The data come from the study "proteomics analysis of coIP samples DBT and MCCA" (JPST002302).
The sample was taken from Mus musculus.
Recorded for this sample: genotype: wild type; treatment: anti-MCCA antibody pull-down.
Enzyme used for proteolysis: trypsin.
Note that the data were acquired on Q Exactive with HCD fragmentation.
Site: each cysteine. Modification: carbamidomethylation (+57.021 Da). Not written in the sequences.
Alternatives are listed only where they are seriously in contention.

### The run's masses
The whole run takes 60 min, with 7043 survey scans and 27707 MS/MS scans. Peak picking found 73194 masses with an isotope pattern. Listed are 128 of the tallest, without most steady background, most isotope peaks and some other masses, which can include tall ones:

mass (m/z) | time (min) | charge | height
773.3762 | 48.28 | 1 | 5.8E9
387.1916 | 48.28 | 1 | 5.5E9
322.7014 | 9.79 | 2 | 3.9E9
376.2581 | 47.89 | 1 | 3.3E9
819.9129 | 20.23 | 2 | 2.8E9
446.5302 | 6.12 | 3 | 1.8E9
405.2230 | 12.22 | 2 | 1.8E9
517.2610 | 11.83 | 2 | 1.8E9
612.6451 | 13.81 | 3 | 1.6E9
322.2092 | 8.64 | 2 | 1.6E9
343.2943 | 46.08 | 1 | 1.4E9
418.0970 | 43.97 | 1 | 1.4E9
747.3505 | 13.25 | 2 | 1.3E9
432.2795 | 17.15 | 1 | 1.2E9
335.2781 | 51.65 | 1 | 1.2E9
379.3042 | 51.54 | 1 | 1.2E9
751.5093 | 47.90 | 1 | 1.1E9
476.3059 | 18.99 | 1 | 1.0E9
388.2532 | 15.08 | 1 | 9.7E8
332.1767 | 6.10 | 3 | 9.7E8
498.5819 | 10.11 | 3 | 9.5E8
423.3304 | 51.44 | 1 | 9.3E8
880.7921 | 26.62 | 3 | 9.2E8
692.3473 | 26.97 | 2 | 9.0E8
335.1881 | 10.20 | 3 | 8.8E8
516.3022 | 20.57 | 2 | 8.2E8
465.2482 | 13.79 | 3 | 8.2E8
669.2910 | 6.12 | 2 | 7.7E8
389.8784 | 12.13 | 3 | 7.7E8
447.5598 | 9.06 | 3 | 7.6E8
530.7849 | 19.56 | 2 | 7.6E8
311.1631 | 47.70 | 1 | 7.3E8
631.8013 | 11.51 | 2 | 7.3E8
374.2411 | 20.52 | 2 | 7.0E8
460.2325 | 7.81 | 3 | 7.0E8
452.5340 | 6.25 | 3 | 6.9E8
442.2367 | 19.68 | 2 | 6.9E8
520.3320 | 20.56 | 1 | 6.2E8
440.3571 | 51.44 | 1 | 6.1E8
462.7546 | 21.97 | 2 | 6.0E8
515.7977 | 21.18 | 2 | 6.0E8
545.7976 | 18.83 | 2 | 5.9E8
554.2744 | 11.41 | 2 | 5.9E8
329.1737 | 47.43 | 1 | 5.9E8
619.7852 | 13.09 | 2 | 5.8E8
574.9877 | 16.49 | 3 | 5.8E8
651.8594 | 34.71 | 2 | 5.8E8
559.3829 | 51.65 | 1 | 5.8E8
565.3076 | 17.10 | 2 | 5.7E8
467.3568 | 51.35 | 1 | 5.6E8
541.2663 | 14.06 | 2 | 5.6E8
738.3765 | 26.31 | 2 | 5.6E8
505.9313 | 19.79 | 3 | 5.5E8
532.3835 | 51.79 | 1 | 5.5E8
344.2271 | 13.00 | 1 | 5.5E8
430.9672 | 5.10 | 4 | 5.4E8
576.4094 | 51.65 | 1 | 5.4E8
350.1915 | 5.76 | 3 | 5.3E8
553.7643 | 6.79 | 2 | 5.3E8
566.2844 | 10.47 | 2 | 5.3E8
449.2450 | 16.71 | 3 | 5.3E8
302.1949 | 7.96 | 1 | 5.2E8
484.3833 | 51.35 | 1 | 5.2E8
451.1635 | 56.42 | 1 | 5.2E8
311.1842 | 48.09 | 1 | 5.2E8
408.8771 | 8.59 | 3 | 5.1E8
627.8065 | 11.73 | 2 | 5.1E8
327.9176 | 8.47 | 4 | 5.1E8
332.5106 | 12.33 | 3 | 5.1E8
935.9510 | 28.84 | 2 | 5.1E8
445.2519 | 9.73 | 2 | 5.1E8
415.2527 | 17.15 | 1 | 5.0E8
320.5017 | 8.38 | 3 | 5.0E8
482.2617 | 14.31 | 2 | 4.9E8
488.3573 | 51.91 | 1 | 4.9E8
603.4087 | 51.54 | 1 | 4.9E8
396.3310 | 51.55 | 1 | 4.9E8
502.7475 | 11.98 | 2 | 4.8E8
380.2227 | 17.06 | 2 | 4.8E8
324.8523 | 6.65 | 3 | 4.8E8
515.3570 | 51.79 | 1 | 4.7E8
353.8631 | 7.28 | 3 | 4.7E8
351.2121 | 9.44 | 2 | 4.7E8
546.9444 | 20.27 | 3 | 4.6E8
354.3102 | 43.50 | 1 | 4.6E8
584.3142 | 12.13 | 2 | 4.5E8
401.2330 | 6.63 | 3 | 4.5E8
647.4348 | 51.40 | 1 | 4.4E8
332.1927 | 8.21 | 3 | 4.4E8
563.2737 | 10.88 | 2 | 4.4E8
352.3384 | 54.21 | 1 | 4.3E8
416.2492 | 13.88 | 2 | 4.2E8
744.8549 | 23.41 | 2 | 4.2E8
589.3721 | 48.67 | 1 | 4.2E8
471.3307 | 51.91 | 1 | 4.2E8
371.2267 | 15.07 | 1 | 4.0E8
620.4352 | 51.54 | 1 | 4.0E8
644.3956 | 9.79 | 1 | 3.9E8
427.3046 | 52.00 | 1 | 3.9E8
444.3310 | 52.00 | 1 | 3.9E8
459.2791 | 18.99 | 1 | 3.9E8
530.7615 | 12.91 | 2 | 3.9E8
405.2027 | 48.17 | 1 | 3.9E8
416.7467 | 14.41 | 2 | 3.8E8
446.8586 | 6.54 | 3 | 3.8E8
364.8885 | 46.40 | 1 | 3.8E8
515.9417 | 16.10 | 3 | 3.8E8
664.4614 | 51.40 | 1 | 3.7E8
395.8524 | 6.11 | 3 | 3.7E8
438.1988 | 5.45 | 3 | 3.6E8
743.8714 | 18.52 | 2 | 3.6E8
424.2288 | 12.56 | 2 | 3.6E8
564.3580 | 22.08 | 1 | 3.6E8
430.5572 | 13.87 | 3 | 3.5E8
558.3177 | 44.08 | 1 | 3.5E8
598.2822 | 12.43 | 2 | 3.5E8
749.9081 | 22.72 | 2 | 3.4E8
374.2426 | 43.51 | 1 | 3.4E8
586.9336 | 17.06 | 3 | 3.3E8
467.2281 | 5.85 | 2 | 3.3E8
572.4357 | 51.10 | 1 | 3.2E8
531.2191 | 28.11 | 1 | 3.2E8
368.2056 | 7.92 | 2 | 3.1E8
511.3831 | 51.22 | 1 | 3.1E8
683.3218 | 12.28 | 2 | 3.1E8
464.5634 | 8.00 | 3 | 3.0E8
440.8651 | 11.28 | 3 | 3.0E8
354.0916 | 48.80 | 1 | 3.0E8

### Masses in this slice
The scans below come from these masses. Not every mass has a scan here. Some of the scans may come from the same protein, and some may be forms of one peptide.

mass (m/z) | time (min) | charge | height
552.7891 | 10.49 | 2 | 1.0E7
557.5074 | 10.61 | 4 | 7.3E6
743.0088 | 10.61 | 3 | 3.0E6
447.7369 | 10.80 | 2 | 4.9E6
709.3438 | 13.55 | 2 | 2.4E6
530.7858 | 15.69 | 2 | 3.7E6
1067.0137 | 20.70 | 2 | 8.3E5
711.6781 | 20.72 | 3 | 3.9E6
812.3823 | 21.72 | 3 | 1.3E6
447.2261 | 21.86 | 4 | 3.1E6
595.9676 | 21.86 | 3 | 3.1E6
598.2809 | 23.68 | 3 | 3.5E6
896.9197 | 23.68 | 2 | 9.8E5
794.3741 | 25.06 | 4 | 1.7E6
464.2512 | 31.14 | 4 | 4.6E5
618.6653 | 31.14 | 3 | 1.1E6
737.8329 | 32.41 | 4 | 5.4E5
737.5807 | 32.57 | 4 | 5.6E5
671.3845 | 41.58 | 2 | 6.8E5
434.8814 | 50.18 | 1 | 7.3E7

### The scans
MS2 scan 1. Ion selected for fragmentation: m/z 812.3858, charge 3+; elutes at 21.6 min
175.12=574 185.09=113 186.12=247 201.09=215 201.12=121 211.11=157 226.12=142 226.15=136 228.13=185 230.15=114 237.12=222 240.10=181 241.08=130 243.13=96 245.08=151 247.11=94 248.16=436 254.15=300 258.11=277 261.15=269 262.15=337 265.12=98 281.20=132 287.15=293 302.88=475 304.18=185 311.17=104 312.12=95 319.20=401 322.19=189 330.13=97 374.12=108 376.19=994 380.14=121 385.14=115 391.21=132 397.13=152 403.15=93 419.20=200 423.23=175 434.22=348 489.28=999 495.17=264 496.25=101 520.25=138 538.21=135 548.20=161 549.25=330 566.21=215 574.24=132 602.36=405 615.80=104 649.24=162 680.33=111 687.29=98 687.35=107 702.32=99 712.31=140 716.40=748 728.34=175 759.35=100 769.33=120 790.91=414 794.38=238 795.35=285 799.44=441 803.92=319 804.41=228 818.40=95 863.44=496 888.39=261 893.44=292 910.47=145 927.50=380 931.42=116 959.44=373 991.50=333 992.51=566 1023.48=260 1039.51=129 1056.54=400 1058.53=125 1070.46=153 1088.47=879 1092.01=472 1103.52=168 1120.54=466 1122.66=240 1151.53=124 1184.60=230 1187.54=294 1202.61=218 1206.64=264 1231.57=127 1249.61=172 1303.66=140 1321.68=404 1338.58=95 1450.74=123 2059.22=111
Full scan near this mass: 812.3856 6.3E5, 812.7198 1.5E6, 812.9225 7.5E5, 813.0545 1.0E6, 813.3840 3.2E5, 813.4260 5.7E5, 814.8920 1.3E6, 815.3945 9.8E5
Rank 1: GKLSEDEEAEVQEQM[Oxidation]NLLNSR, probability 0.99
Protein: Dystrophin (Dmd, P11531)
Assignments:
489.28 → y4
376.19 → y3
1088.47 → b10
716.40 → y6
175.12 → y1
863.44 → y7
1120.54 → y9
799.44 → y7-64
602.36 → y5
1056.54 → y9-64
927.50 → y8-64
262.15 → y2
991.50 → y8
1187.54 → b11
888.39 → b8
186.12 → b2
1184.60 → y10-64
1070.46 → b10-18
281.20 → b3-18
1231.57 → y10-17
374.12 → internal EDE
615.80 → y10-18^2
496.25 → y8^2
759.35 → b7
330.13 → internal EEA
312.12 → internal EEA-18

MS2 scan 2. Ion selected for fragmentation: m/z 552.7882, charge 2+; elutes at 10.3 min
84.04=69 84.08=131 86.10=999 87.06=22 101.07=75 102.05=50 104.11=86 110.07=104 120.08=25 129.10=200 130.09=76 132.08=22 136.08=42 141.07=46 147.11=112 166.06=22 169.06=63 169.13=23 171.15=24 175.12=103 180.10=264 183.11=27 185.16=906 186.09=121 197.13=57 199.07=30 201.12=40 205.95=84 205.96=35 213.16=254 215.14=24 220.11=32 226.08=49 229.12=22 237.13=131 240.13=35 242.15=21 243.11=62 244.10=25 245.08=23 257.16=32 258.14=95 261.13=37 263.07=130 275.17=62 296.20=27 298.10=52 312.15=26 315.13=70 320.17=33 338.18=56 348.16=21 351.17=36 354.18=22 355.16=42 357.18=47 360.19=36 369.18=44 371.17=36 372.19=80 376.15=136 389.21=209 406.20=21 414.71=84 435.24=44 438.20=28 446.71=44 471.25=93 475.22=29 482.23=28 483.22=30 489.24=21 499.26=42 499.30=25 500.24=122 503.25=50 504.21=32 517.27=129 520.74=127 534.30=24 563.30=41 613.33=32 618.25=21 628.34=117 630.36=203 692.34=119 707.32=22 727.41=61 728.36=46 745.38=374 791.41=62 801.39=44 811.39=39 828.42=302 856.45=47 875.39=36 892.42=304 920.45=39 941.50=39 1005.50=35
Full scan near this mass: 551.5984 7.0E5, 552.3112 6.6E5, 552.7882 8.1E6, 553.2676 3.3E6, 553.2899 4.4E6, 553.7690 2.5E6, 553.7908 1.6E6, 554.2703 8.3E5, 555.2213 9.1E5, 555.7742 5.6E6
Rank 1: VLM[Oxidation]DLQNQK, probability 0.99
Protein: Dystrophin (Dmd, P11531)
Assignments:
86.10 → Imm-L/I
185.16 → a2
745.38 → y6
892.42 → y7
828.42 → y7-64
213.16 → b2
389.21 → y3
630.36 → y5
129.10 → y1-18
376.15 → internal LM[Oxidation]D
84.08 → Imm-K-17
263.07 → internal M[Oxidation]D
517.27 → y4
500.24 → y4-17
147.11 → y1
258.14 → y2-17
471.25 → y8-64^2
414.71 → y7-64^2
372.19 → y3-17
130.09 → y1-17
101.07 → Imm-Q
84.04 → Imm-Q-17
243.11 → internal QN
275.17 → y2
503.25 → y8^2
357.18 → internal DLQ
728.36 → y6-17
446.71 → y7^2
499.26 → y4-18
201.12 → internal DL-28
941.50 → y8-64
261.13 → internal LM[Oxidation]
371.17 → internal QNQ
875.39 → y7-17
360.19 → b3
1005.50 → y8
257.16 → y2-18
613.33 → y5-17
504.21 → internal M[Oxidation]DLQ
475.22 → b4
438.20 → y7-17^2
296.20 → b3-64
229.12 → internal DL
87.06 → Imm-N
242.15 → internal LQ
489.24 → internal LM[Oxidation]DL

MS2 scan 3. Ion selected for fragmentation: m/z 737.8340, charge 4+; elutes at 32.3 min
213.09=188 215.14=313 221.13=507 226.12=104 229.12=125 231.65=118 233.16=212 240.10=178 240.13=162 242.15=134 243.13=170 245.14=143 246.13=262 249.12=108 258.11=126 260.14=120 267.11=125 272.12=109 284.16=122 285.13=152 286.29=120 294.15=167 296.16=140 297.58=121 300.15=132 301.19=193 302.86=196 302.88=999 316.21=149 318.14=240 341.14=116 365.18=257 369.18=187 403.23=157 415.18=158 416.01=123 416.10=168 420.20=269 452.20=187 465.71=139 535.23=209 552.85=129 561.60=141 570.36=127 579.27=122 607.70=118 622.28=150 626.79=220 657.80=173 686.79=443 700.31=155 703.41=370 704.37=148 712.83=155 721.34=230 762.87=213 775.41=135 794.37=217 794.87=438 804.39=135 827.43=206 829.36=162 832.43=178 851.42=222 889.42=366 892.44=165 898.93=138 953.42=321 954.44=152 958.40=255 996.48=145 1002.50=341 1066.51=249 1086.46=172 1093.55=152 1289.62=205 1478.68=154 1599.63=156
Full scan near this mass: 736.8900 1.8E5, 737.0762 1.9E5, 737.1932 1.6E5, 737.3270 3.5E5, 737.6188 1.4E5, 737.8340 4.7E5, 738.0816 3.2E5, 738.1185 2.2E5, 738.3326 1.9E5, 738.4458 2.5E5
Rank 1: WQHFTEEQCLFSTWLSEKEDAM[Oxidation]K with an M+2 precursor, probability 0.99
Protein: Dystrophin (Dmd, P11531)
Assignments:
794.87 → y13^2 13C
889.42 → y8-64
1002.50 → y9-64
953.42 → y8
365.18 → y3
958.40 → b7
1066.51 → y9
721.34 → p-64^4
626.79 → y10^2
794.37 → y13^2
535.23 → b8-17^2
301.19 → y3-64
369.18 → y6^2
452.20 → b3
1086.46 → b8
294.15 → y2
829.36 → b6
415.18 → b6^2
700.31 → b5

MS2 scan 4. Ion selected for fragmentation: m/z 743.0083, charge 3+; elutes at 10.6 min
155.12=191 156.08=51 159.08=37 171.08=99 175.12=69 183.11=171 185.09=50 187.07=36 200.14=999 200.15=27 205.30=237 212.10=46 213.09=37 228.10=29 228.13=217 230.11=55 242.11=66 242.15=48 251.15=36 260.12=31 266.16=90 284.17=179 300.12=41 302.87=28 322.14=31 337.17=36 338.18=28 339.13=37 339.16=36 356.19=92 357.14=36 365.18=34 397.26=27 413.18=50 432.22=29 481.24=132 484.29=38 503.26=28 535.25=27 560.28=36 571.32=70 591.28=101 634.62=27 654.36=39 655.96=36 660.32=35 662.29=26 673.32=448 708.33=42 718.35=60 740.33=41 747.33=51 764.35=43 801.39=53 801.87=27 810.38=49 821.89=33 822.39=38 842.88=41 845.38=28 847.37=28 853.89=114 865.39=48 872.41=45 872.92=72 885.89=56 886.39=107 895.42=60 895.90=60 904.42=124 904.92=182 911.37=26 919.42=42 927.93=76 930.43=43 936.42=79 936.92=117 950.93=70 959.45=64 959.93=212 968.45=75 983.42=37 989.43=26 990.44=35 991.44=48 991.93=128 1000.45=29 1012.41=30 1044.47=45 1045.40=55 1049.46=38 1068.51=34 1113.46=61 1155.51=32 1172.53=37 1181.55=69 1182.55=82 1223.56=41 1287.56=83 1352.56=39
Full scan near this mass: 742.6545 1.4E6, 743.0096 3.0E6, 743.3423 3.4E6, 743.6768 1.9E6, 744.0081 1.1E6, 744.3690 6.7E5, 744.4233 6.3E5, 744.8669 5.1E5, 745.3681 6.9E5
Rank 1: NIQTSGFKDQNEM[Oxidation]M[Oxidation]SSLHK, probability 0.99
Protein: Dystrophin (Dmd, P11531)
Assignments:
200.14 → a2
228.13 → b2
904.92 → y16-64^2 13C
284.17 → y2
991.93 → y17-17^2
904.42 → y16-64^2
936.92 → y16^2 13C
853.89 → y15-64^2
886.39 → y15^2 13C
356.19 → b3
266.16 → y2-18
1287.56 → y11-64
936.42 → y16^2
968.45 → y17-64^2
571.32 → y5
718.35 → y6
885.89 → y15^2
801.39 → y7-64
991.44 → y17-18^2
865.39 → y7
1044.47 → y9-64
930.43 → y8-64
708.33 → y12-64^2
740.33 → y12^2
654.36 → y6-64
484.29 → y4
1172.53 → y10-64
339.16 → b3-17
560.28 → b10^2
1000.45 → y17^2
338.18 → b3-18
397.26 → y3

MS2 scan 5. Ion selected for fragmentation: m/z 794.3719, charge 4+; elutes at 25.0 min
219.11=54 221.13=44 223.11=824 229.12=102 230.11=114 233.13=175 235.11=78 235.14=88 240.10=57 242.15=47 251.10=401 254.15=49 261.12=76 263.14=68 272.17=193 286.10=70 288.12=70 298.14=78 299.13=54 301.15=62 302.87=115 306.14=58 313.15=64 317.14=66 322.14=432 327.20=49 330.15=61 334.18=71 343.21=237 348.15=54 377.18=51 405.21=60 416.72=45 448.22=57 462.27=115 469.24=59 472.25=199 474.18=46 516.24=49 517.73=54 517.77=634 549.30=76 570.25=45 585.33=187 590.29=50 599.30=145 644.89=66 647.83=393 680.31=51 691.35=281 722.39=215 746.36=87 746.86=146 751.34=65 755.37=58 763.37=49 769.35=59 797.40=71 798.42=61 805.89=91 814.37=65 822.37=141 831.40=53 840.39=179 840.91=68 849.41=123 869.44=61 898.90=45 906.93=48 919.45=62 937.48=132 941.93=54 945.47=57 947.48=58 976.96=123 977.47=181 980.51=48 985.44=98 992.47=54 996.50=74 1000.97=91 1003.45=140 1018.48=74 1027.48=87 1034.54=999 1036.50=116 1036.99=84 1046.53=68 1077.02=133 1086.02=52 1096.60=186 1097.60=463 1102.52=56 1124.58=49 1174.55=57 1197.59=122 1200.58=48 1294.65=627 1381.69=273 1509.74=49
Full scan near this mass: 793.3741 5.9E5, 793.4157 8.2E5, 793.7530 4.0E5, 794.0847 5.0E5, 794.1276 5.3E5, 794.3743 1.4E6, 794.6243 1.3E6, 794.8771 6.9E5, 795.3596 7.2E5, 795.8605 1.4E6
Rank 1: SYAFTQAAYVATSDSTQSPYPSQHLEAPR with an M+1 precursor, probability 0.99
Protein: Dystrophin (Dmd, P11531)
Assignments:
1034.54 → y9
223.11 → a2
517.77 → y9^2
1294.65 → y11
322.14 → b3
251.10 → b2
647.83 → y11^2
691.35 → y12^2
1381.69 → y12
343.21 → y3
722.39 → y6
472.25 → y4
272.17 → y2
585.33 → y5
840.39 → b8
233.13 → internal PY-28
746.86 → y13-17^2
599.30 → y10^2
822.37 → b8-18
1003.45 → b9
1077.02 → y20-18^2
937.48 → y8
849.41 → y15^2
1197.59 → y10
230.11 → internal TQ
985.44 → b9-18
805.89 → y14^2
1000.97 → y18^2
235.14 → internal YV-28
746.36 → y13-18^2
1027.48 → y19-18^2
298.14 → internal EAP
235.11 → internal YA
261.12 → internal PY
334.18 → internal AYV
840.91 → y15-17^2
263.14 → internal YV
317.14 → internal STQ
751.34 → b7-18
313.15 → internal QSP
301.15 → internal TQA
330.15 → internal SPY-18
405.21 → internal AAYV
469.24 → y8^2
769.35 → b7
755.37 → y13^2
306.14 → internal AAY
448.22 → internal AFTQ
1102.52 → b10
941.93 → y17-17^2
299.13 → internal STQ-18
219.11 → internal AF
348.15 → internal SPY
1086.02 → y20^2
377.18 → internal FTQ
1509.74 → y13
906.93 → y16^2
416.72 → y7-18^2
570.25 → b5

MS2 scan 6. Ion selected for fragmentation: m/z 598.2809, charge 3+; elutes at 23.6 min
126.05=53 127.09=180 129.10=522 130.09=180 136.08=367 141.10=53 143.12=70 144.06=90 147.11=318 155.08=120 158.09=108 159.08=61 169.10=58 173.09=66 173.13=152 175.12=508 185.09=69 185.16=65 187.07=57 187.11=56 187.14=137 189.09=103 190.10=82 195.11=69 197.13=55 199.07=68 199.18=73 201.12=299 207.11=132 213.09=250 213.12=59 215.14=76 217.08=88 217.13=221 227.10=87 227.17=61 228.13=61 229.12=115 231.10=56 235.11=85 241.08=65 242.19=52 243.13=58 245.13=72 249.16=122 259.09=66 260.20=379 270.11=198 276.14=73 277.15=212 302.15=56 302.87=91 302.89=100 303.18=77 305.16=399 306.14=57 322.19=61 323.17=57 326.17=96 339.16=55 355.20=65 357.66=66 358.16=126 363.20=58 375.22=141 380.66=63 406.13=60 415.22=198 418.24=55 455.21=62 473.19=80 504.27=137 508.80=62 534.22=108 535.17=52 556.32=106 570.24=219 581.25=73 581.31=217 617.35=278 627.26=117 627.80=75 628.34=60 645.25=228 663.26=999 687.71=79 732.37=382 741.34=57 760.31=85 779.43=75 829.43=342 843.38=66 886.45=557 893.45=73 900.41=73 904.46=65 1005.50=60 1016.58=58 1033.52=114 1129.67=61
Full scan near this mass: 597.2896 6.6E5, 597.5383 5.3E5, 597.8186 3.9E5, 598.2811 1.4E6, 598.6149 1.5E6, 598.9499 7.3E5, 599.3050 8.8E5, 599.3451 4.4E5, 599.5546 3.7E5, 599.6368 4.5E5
Rank 1: KM[Oxidation]EEEPFGPDLEDLK, probability 0.99
Protein: Dystrophin (Dmd, P11531)
Assignments:
663.26 → b5
886.45 → y8
129.10 → y1-18
732.37 → y6
260.20 → y2
829.43 → y7
147.11 → y1
617.35 → y5
645.25 → b5-18
570.24 → internal PDLED
270.11 → internal GPD
415.22 → y7^2
130.09 → y1-17
375.22 → y3
504.27 → y4
358.16 → internal DLE
1033.52 → y9
534.22 → b4
326.17 → internal PDL
760.31 → b6
473.19 → internal DLED
900.41 → b8-64
276.14 → b2
843.38 → b7-64
380.66 → b6^2
455.21 → internal PDLE
406.13 → internal M[Oxidation]EE
302.15 → internal PFG
242.19 → y2-18
535.17 → internal M[Oxidation]EEE

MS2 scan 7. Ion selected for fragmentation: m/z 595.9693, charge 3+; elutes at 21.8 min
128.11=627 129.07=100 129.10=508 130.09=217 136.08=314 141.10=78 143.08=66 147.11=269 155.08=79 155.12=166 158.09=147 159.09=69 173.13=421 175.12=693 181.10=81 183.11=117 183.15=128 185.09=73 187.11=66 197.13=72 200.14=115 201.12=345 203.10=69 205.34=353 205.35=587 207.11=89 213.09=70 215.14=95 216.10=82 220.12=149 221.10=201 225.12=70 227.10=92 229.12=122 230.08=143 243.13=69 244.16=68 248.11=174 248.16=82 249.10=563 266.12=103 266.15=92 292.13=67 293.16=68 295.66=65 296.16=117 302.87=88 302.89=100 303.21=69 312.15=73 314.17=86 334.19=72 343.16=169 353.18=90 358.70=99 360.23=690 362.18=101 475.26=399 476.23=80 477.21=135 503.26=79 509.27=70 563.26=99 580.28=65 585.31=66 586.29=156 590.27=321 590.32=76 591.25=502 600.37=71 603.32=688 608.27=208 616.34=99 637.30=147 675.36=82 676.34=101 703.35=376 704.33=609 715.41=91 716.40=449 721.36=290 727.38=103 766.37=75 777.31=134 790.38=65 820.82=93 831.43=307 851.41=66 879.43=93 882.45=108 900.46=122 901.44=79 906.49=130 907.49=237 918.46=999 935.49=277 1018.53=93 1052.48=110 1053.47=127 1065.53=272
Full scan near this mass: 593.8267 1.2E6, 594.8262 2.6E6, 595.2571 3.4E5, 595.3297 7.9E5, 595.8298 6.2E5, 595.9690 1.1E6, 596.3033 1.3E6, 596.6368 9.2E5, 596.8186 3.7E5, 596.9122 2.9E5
Rank 1: QHIDNLFSDLQDGKR, probability 0.99
Protein: Dystrophin (Dmd, P11531)
Assignments:
918.46 → y8
175.12 → y1
360.23 → y3
603.32 → y5
249.10 → b2-17
591.25 → b5-17
716.40 → y6
475.26 → y4
703.35 → b6-18
201.12 → internal ID-28
590.27 → b5-18
831.43 → y7
721.36 → b6
1065.53 → y9
608.27 → b5
248.11 → b2-18
343.16 → internal IDN
586.29 → y5-17
158.09 → y1-17
230.08 → internal DN
477.21 → b4-17
1053.47 → b9-18 13C
229.12 → internal ID
1052.48 → b9-18
266.12 → b2
362.18 → b3-17
358.70 → y6^2
476.23 → b4-18
901.44 → y8-17
303.21 → y2
293.16 → y5-18^2
851.41 → b7-17
585.31 → y5-18
580.28 → a5

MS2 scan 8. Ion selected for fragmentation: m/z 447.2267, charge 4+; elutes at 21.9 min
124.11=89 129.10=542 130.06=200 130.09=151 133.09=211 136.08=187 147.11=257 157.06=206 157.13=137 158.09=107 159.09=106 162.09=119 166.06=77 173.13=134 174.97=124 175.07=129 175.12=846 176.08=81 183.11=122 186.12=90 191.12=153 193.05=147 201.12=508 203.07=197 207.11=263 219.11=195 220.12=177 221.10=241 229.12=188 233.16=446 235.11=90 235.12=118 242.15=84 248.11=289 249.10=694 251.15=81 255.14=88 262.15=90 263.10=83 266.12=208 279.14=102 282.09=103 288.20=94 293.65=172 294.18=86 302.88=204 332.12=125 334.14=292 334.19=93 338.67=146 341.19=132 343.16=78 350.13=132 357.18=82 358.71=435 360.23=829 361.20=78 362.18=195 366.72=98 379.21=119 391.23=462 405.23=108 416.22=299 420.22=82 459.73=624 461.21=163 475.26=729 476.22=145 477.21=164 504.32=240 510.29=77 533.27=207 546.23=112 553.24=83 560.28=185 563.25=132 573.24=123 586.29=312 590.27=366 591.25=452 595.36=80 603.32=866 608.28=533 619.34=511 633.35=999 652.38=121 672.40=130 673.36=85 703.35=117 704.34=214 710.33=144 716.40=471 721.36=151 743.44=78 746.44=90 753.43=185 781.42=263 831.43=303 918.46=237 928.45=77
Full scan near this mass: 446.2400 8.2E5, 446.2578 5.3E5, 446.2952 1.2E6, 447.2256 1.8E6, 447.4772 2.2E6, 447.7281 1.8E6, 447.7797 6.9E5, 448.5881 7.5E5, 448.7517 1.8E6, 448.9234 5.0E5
Same neutral mass as scan 7, in a different charge state and at about the same time. Recurring here: scan 7's y1, y3, y4, y5, y6, y6^2, y7 and y8.
Rank 1: QHIDNLFSDLQDGKR, probability 0.99
Protein: Dystrophin (Dmd, P11531)
Assignments:
603.32 → y5
175.12 → y1
360.23 → y3
475.26 → y4
249.10 → b2-17
459.73 → y8^2
608.28 → b5
201.12 → internal ID-28
716.40 → y6
591.25 → b5-17
358.71 → y6^2
590.27 → b5-18
586.29 → y5-17
831.43 → y7
416.22 → y7^2
248.11 → b2-18
207.11 → internal FS-28
918.46 → y8
266.12 → b2
533.27 → y9^2
203.07 → internal SD
362.18 → b3-17
229.12 → internal ID
293.65 → y5-17^2
477.21 → b4-17
721.36 → b6
476.22 → b4-18
350.13 → internal FSD
175.07 → internal SD-28
332.12 → internal FSD-18
379.21 → b3
703.35 → b6-18
158.09 → y1-17
159.09 → y4^3
235.11 → internal FS
186.12 → internal GK
242.15 → internal LQ
357.18 → internal DLQ
251.15 → internal HI
361.20 → b3-18
343.16 → internal IDN

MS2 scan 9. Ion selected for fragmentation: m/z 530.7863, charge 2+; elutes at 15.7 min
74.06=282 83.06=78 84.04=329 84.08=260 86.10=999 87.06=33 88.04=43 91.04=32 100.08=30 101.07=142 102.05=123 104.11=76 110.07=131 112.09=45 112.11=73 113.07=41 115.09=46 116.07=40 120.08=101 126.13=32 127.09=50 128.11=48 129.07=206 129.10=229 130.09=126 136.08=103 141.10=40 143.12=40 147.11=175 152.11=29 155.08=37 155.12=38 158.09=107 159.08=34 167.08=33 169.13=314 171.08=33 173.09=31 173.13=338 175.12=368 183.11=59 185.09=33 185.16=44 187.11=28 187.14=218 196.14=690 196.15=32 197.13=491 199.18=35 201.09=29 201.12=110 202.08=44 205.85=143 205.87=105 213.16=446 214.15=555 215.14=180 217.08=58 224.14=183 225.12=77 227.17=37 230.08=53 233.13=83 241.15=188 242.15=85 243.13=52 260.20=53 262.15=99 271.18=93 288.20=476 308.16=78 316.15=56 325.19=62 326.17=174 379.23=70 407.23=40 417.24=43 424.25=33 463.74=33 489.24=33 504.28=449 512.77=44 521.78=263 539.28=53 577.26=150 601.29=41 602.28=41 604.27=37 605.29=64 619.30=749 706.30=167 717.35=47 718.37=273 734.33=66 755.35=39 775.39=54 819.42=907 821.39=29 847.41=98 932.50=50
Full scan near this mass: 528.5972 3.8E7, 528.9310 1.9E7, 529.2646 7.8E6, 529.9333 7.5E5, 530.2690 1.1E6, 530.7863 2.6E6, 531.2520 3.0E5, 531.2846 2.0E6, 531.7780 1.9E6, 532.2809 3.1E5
Rank 1: QITVDSELR, probability 0.99
Protein: Dystrophin (Dmd, P11531)
Assignments:
86.10 → Imm-L/I
819.42 → y7
619.30 → y5
214.15 → a2
197.13 → internal IT-18
288.20 → y2
504.28 → y4
175.12 → y1
173.13 → internal TV-28
84.04 → Imm-E-18
74.06 → Imm-T
718.37 → y6
521.78 → p-18^2
187.14 → internal IT-28
224.14 → b2-18
215.14 → internal IT
326.17 → b3-17
101.07 → a1
102.05 → Imm-E
201.12 → internal TV
158.09 → y1-17
271.18 → y2-17
242.15 → b2
225.12 → b2-17
325.19 → b3-18
183.11 → internal TV-18
217.08 → internal SE
316.15 → internal TVD
539.28 → b5-18
243.13 → internal EL
932.50 → y8
112.09 → Imm-R-17
417.24 → y3
88.04 → Imm-D
602.28 → y5-17
601.29 → y5-18
755.35 → b7-18
424.25 → b4-18

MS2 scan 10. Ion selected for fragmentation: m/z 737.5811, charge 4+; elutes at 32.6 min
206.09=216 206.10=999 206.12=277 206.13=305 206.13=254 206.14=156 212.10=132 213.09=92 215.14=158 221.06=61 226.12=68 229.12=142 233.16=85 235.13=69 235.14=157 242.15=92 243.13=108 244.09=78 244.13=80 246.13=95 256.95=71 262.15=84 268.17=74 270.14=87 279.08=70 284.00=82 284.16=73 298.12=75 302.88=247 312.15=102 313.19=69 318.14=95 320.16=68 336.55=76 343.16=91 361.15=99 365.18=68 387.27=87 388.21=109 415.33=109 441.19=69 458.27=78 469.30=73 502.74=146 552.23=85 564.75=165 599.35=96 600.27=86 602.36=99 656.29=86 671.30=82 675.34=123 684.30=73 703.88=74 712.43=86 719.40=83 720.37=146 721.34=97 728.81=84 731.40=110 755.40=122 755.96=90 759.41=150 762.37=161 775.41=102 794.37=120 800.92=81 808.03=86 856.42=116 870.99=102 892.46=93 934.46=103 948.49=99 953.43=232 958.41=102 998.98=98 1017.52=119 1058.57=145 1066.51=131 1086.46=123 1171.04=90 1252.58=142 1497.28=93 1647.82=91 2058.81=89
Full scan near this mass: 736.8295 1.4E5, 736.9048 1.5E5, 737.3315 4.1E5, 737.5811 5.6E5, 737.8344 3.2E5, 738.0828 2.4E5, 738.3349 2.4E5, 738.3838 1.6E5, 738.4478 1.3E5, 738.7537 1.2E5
Rank 1: WQHFTEEQCLFSTWLSEKEDAM[Oxidation]K with an M+1 precursor, probability 0.90
Protein: Dystrophin (Dmd, P11531)
Assignments:
953.43 → y8
762.37 → y13-64^2
1252.58 → y10
1066.51 → y9
1086.46 → b8
794.37 → y13^2
958.41 → b7
298.12 → b2-17
365.18 → y3

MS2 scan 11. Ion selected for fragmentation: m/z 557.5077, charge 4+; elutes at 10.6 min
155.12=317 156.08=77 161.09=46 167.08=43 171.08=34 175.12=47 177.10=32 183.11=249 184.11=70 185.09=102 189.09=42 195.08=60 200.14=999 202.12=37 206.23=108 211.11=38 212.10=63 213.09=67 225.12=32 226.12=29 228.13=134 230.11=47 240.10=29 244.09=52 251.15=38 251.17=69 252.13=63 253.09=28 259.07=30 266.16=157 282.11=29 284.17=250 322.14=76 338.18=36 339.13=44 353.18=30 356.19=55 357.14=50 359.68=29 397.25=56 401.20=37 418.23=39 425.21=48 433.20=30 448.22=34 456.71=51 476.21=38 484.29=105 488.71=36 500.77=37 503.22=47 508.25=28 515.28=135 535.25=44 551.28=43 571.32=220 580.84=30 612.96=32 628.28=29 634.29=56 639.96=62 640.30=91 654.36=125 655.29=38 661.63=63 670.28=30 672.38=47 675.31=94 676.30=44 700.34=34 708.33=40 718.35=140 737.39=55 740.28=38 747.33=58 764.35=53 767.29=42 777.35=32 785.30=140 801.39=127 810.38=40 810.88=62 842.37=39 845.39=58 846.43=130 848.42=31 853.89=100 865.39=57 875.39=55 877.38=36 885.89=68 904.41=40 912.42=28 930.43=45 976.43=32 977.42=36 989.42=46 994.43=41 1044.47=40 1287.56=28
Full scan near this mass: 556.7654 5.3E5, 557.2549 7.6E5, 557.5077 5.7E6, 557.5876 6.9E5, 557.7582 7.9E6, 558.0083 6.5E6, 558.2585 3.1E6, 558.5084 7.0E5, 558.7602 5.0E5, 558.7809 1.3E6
Same neutral mass as scan 4, at another charge and at about the same time. Recurring here: that scan's b3, y2, y3, y4, y5, y6, y7 and y15^2.
Rank 1: NIQTSGFKDQNEM[Oxidation]M[Oxidation]SSLHK, probability 0.99
Protein: Dystrophin (Dmd, P11531)
Assignments:
200.14 → a2
284.17 → y2
571.32 → y5
266.16 → y2-18
718.35 → y6
228.13 → b2
801.39 → y7-64
654.36 → y6-64
484.29 → y4
853.89 → y15-64^2
885.89 → y15^2
810.88 → y14-64^2 13C
865.39 → y7
397.25 → y3
356.19 → b3
425.21 → internal SSLH
930.43 → y8-64
994.43 → y8
810.38 → y14-64^2
1044.47 → y9-64
842.37 → y14^2
211.11 → b2-17
401.20 → y7-64^2
977.42 → y8-18 13C
338.18 → b3-18
877.38 → y15-17^2
488.71 → y8-18^2
448.22 → internal GFKD
700.34 → y6-18
976.43 → y8-18
433.20 → y7^2
359.68 → y6^2
1287.56 → y11-64

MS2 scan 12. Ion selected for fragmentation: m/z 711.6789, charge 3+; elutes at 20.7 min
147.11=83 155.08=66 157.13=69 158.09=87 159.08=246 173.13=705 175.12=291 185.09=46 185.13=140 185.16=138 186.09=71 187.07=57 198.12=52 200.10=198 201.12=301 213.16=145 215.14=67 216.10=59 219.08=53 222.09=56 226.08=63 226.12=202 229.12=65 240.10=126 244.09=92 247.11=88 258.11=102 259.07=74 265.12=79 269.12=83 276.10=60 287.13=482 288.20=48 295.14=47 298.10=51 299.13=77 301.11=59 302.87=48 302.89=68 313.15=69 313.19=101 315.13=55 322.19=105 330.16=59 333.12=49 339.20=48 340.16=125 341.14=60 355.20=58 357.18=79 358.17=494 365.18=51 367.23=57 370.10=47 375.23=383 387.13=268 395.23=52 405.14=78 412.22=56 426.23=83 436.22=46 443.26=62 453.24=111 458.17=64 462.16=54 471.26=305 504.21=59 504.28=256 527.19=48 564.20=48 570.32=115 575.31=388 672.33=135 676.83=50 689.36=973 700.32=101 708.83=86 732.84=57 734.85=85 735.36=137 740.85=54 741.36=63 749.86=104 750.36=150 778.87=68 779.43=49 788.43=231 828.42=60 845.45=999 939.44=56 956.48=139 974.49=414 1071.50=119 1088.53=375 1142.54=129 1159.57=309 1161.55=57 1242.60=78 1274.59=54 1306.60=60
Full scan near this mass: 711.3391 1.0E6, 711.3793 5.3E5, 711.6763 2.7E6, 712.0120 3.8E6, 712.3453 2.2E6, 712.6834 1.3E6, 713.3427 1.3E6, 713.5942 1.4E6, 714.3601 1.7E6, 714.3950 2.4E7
Rank 1: SAQALVEQM[Oxidation]ANEGVNAESIR, probability 0.99
Protein: Dystrophin (Dmd, P11531)
Assignments:
845.45 → y8
689.36 → y6
173.13 → internal SI-28
358.17 → b4
287.13 → b3
974.49 → y9
575.31 → y5
375.23 → y3
1088.53 → y10
1159.57 → y11
471.26 → b5
201.12 → internal SI
175.12 → y1
387.13 → internal EQM[Oxidation]-18
504.28 → y4
159.08 → b2
788.43 → y7
200.10 → internal AQ
213.16 → internal LV
185.13 → internal AL
956.48 → y9-18
185.16 → internal LV-28
672.33 → y6-17
1142.54 → y11-17
240.10 → internal EQ-18
340.16 → b4-18
1071.50 → y10-17
570.32 → b6
453.24 → b5-18
258.11 → internal EQ
313.19 → internal QAL
244.09 → internal NE
158.09 → y1-17
708.83 → y13-18^2
269.12 → b3-18
357.18 → internal VEQ
1242.60 → y12-64
405.14 → internal EQM[Oxidation]
186.09 → internal AN
157.13 → internal AL-28
229.12 → internal VE
226.08 → internal NE-18
443.26 → a5
276.10 → internal QM[Oxidation]
341.14 → b4-17
828.42 → y8-17
1306.60 → y12
301.11 → internal NEG
504.21 → internal VEQM[Oxidation]
330.16 → internal ESI
216.10 → internal NE-28
187.07 → internal EG
315.13 → internal ANE
462.16 → internal M[Oxidation]ANE
219.08 → internal M[Oxidation]A
333.12 → internal M[Oxidation]AN
288.20 → y2

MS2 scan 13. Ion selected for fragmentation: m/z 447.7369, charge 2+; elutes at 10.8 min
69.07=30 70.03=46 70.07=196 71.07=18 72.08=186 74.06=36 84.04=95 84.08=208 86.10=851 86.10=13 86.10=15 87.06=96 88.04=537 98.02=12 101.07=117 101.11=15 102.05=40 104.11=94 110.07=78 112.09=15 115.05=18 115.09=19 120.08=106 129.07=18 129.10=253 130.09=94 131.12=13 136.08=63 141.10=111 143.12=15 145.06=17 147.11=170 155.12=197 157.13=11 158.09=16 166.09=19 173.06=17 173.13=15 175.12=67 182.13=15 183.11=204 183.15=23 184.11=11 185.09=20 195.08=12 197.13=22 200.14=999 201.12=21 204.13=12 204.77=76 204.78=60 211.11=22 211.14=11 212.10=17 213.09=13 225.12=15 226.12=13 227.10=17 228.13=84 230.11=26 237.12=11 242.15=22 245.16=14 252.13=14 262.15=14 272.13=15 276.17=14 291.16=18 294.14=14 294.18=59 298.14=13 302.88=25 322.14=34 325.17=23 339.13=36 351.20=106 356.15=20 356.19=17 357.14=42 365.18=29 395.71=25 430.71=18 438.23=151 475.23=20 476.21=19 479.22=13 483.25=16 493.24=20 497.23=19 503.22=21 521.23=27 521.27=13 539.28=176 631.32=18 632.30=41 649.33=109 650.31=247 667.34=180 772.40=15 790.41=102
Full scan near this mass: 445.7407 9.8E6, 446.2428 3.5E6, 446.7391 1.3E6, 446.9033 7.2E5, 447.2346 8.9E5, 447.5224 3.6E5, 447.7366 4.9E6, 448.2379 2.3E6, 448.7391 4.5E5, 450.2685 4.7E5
Rank 1: NIQTSGFK, probability 0.99
Protein: Dystrophin (Dmd, P11531)
Assignments:
200.14 → a2
86.10 → Imm-L/I
129.10 → y1-18
650.31 → y6-17
84.08 → Imm-K-17
667.34 → y6
539.28 → y5
147.11 → y1
438.23 → y4
101.07 → Imm-Q
649.33 → y6-18
120.08 → Imm-F
351.20 → y3
87.06 → a1
84.04 → Imm-Q-17
130.09 → y1-17
228.13 → b2
294.18 → y2
74.06 → Imm-T
230.11 → internal QT
325.17 → y6-18^2
242.15 → internal IQ
211.11 → b2-17
356.19 → b3
145.06 → internal SG
212.10 → internal QT-18
101.11 → Imm-K
276.17 → y2-18
521.27 → y5-18

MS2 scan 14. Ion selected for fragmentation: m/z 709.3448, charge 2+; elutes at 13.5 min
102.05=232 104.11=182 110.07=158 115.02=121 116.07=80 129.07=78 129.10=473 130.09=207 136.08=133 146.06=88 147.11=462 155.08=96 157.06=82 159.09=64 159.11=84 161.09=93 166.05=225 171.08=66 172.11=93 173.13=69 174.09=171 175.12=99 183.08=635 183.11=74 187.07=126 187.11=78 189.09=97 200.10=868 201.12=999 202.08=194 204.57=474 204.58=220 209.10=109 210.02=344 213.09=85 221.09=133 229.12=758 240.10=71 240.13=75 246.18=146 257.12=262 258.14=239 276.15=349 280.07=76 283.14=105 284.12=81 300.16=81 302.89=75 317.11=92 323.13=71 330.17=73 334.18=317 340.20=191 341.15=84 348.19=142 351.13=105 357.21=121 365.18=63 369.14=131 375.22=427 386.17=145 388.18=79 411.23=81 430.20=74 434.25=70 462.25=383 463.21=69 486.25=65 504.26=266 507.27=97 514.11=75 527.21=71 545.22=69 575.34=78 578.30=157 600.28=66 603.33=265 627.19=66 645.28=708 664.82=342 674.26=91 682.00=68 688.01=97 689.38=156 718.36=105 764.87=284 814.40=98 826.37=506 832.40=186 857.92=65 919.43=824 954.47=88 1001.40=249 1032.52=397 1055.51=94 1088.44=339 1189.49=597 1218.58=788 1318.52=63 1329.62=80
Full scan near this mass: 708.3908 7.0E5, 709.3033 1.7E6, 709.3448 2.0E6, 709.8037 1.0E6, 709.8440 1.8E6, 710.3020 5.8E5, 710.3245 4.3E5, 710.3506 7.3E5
Rank 1: AQGEISNDVEEVK, probability 0.99
Protein: Dystrophin (Dmd, P11531)
Assignments:
200.10 → b2
919.43 → y8
1218.58 → y11
183.08 → b2-17
129.10 → y1-18
147.11 → y1
375.22 → y3
1032.52 → y9
664.82 → y12-18^2
504.26 → y4
603.33 → y5
257.12 → b3
102.05 → Imm-E
130.09 → y1-17
832.40 → y7
246.18 → y2
386.17 → b4
369.14 → b4-17
357.21 → y3-18
718.36 → y6
172.11 → a2
317.11 → internal SND
300.16 → internal GEI
1329.62 → y12-17
330.17 → internal EIS
240.10 → b3-17
486.25 → y4-18

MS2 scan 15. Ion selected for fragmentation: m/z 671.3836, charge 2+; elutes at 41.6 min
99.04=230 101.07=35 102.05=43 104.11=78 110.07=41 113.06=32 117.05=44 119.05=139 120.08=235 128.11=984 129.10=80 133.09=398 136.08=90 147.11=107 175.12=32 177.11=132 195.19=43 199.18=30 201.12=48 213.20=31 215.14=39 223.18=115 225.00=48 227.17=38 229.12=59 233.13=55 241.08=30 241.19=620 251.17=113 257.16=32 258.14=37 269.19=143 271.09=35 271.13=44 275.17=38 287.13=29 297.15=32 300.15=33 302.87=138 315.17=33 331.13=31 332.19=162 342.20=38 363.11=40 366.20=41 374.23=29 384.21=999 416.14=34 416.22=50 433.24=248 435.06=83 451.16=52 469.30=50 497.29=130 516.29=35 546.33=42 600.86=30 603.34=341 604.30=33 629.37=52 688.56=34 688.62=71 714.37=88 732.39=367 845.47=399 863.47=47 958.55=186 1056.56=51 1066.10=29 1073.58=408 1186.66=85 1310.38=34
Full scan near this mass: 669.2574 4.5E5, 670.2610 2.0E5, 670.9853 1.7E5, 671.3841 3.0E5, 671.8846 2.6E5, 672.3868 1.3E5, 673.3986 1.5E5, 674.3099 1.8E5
Rank 1: [Acetyl]-LLDLLEGLTGQK, probability 0.80; another sequence or form, probability 0.20
Protein: Dystrophin (Dmd, P11531), if the peptide is right
Assignments:
384.21 → b3
128.11 → a1
241.19 → a2
1073.58 → y10
845.47 → y8
732.39 → y7
603.34 → y6
433.24 → y4
958.55 → y9
332.19 → y3
269.19 → b2
497.29 → b4
251.17 → b2-18
147.11 → y1
714.37 → y7-18
1186.66 → y11
129.10 → y1-18
229.12 → internal LD
1056.56 → y10-17
469.30 → a4
416.22 → y4-17
201.12 → internal LD-28
102.05 → Imm-E
546.33 → y5
366.20 → b3-18
215.14 → internal LT
342.20 → internal LDL
227.17 → internal LL
275.17 → y2
258.14 → y2-17
101.07 → Imm-Q
300.15 → internal LEG
315.17 → y3-17
257.16 → y2-18
199.18 → internal LL-28

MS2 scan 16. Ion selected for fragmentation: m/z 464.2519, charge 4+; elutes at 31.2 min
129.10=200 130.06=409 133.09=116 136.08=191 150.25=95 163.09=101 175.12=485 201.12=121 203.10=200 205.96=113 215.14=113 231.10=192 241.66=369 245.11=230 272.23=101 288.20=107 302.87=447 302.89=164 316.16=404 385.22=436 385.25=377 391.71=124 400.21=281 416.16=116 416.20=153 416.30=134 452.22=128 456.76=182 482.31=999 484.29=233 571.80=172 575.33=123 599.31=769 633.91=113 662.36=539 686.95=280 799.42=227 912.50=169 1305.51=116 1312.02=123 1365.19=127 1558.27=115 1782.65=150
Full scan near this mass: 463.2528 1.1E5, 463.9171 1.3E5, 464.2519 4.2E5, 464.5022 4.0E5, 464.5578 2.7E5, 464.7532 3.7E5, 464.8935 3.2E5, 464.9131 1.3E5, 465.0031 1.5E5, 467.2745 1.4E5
Rank 1: RLDVDITELHSWITR, probability 0.99
Protein: Dystrophin (Dmd, P11531)
Assignments:
599.31 → b5
662.36 → y5
175.12 → y1
385.22 → b3
400.21 → y6^2
484.29 → b4
799.42 → y6
456.76 → y7^2
571.80 → y9^2
912.50 → y7
575.33 → y4

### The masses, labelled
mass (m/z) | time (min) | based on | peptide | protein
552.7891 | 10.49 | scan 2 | VLM[Oxidation]DLQNQK | Dmd
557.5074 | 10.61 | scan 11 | NIQTSGFKDQNEM[Oxidation]M[Oxidation]SSLHK | Dmd
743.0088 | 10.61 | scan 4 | NIQTSGFKDQNEM[Oxidation]M[Oxidation]SSLHK | Dmd
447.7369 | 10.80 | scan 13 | NIQTSGFK | Dmd
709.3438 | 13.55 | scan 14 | AQGEISNDVEEVK | Dmd
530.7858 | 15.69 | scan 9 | QITVDSELR | Dmd
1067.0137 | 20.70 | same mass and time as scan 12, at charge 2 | SAQALVEQM[Oxidation]ANEGVNAESIR | Dmd
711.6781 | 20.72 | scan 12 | SAQALVEQM[Oxidation]ANEGVNAESIR | Dmd
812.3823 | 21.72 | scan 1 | GKLSEDEEAEVQEQM[Oxidation]NLLNSR | Dmd
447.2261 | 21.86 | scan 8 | QHIDNLFSDLQDGKR | Dmd
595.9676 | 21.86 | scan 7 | QHIDNLFSDLQDGKR | Dmd
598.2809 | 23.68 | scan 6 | KM[Oxidation]EEEPFGPDLEDLK | Dmd
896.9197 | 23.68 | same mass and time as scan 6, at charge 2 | KM[Oxidation]EEEPFGPDLEDLK | Dmd
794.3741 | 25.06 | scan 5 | SYAFTQAAYVATSDSTQSPYPSQHLEAPR with an M+1 precursor | Dmd
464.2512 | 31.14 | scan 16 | RLDVDITELHSWITR | Dmd
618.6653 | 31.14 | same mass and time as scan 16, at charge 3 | RLDVDITELHSWITR | Dmd
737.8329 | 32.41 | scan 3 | WQHFTEEQCLFSTWLSEKEDAM[Oxidation]K with an M+2 precursor | Dmd
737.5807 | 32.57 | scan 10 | WQHFTEEQCLFSTWLSEKEDAM[Oxidation]K with an M+1 precursor | Dmd
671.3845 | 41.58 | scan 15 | [Acetyl]-LLDLLEGLTGQK (uncertain) | Dmd, if the peptide is right
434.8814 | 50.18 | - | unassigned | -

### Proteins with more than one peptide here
- Scans 1, 2, 3, 4, 5, 6, 7, 8, 9, 10, 11, 12, 13, 14 and 16: 12 peptides of Dystrophin (Dmd, P11531). These scans cover residues 35-49, 300-328, 366-378, 412-432, 450-458, 475-489, 563-604, 715-723, 725-739 and 785-804 of its 3678 residues. Scan 15 may belong here too.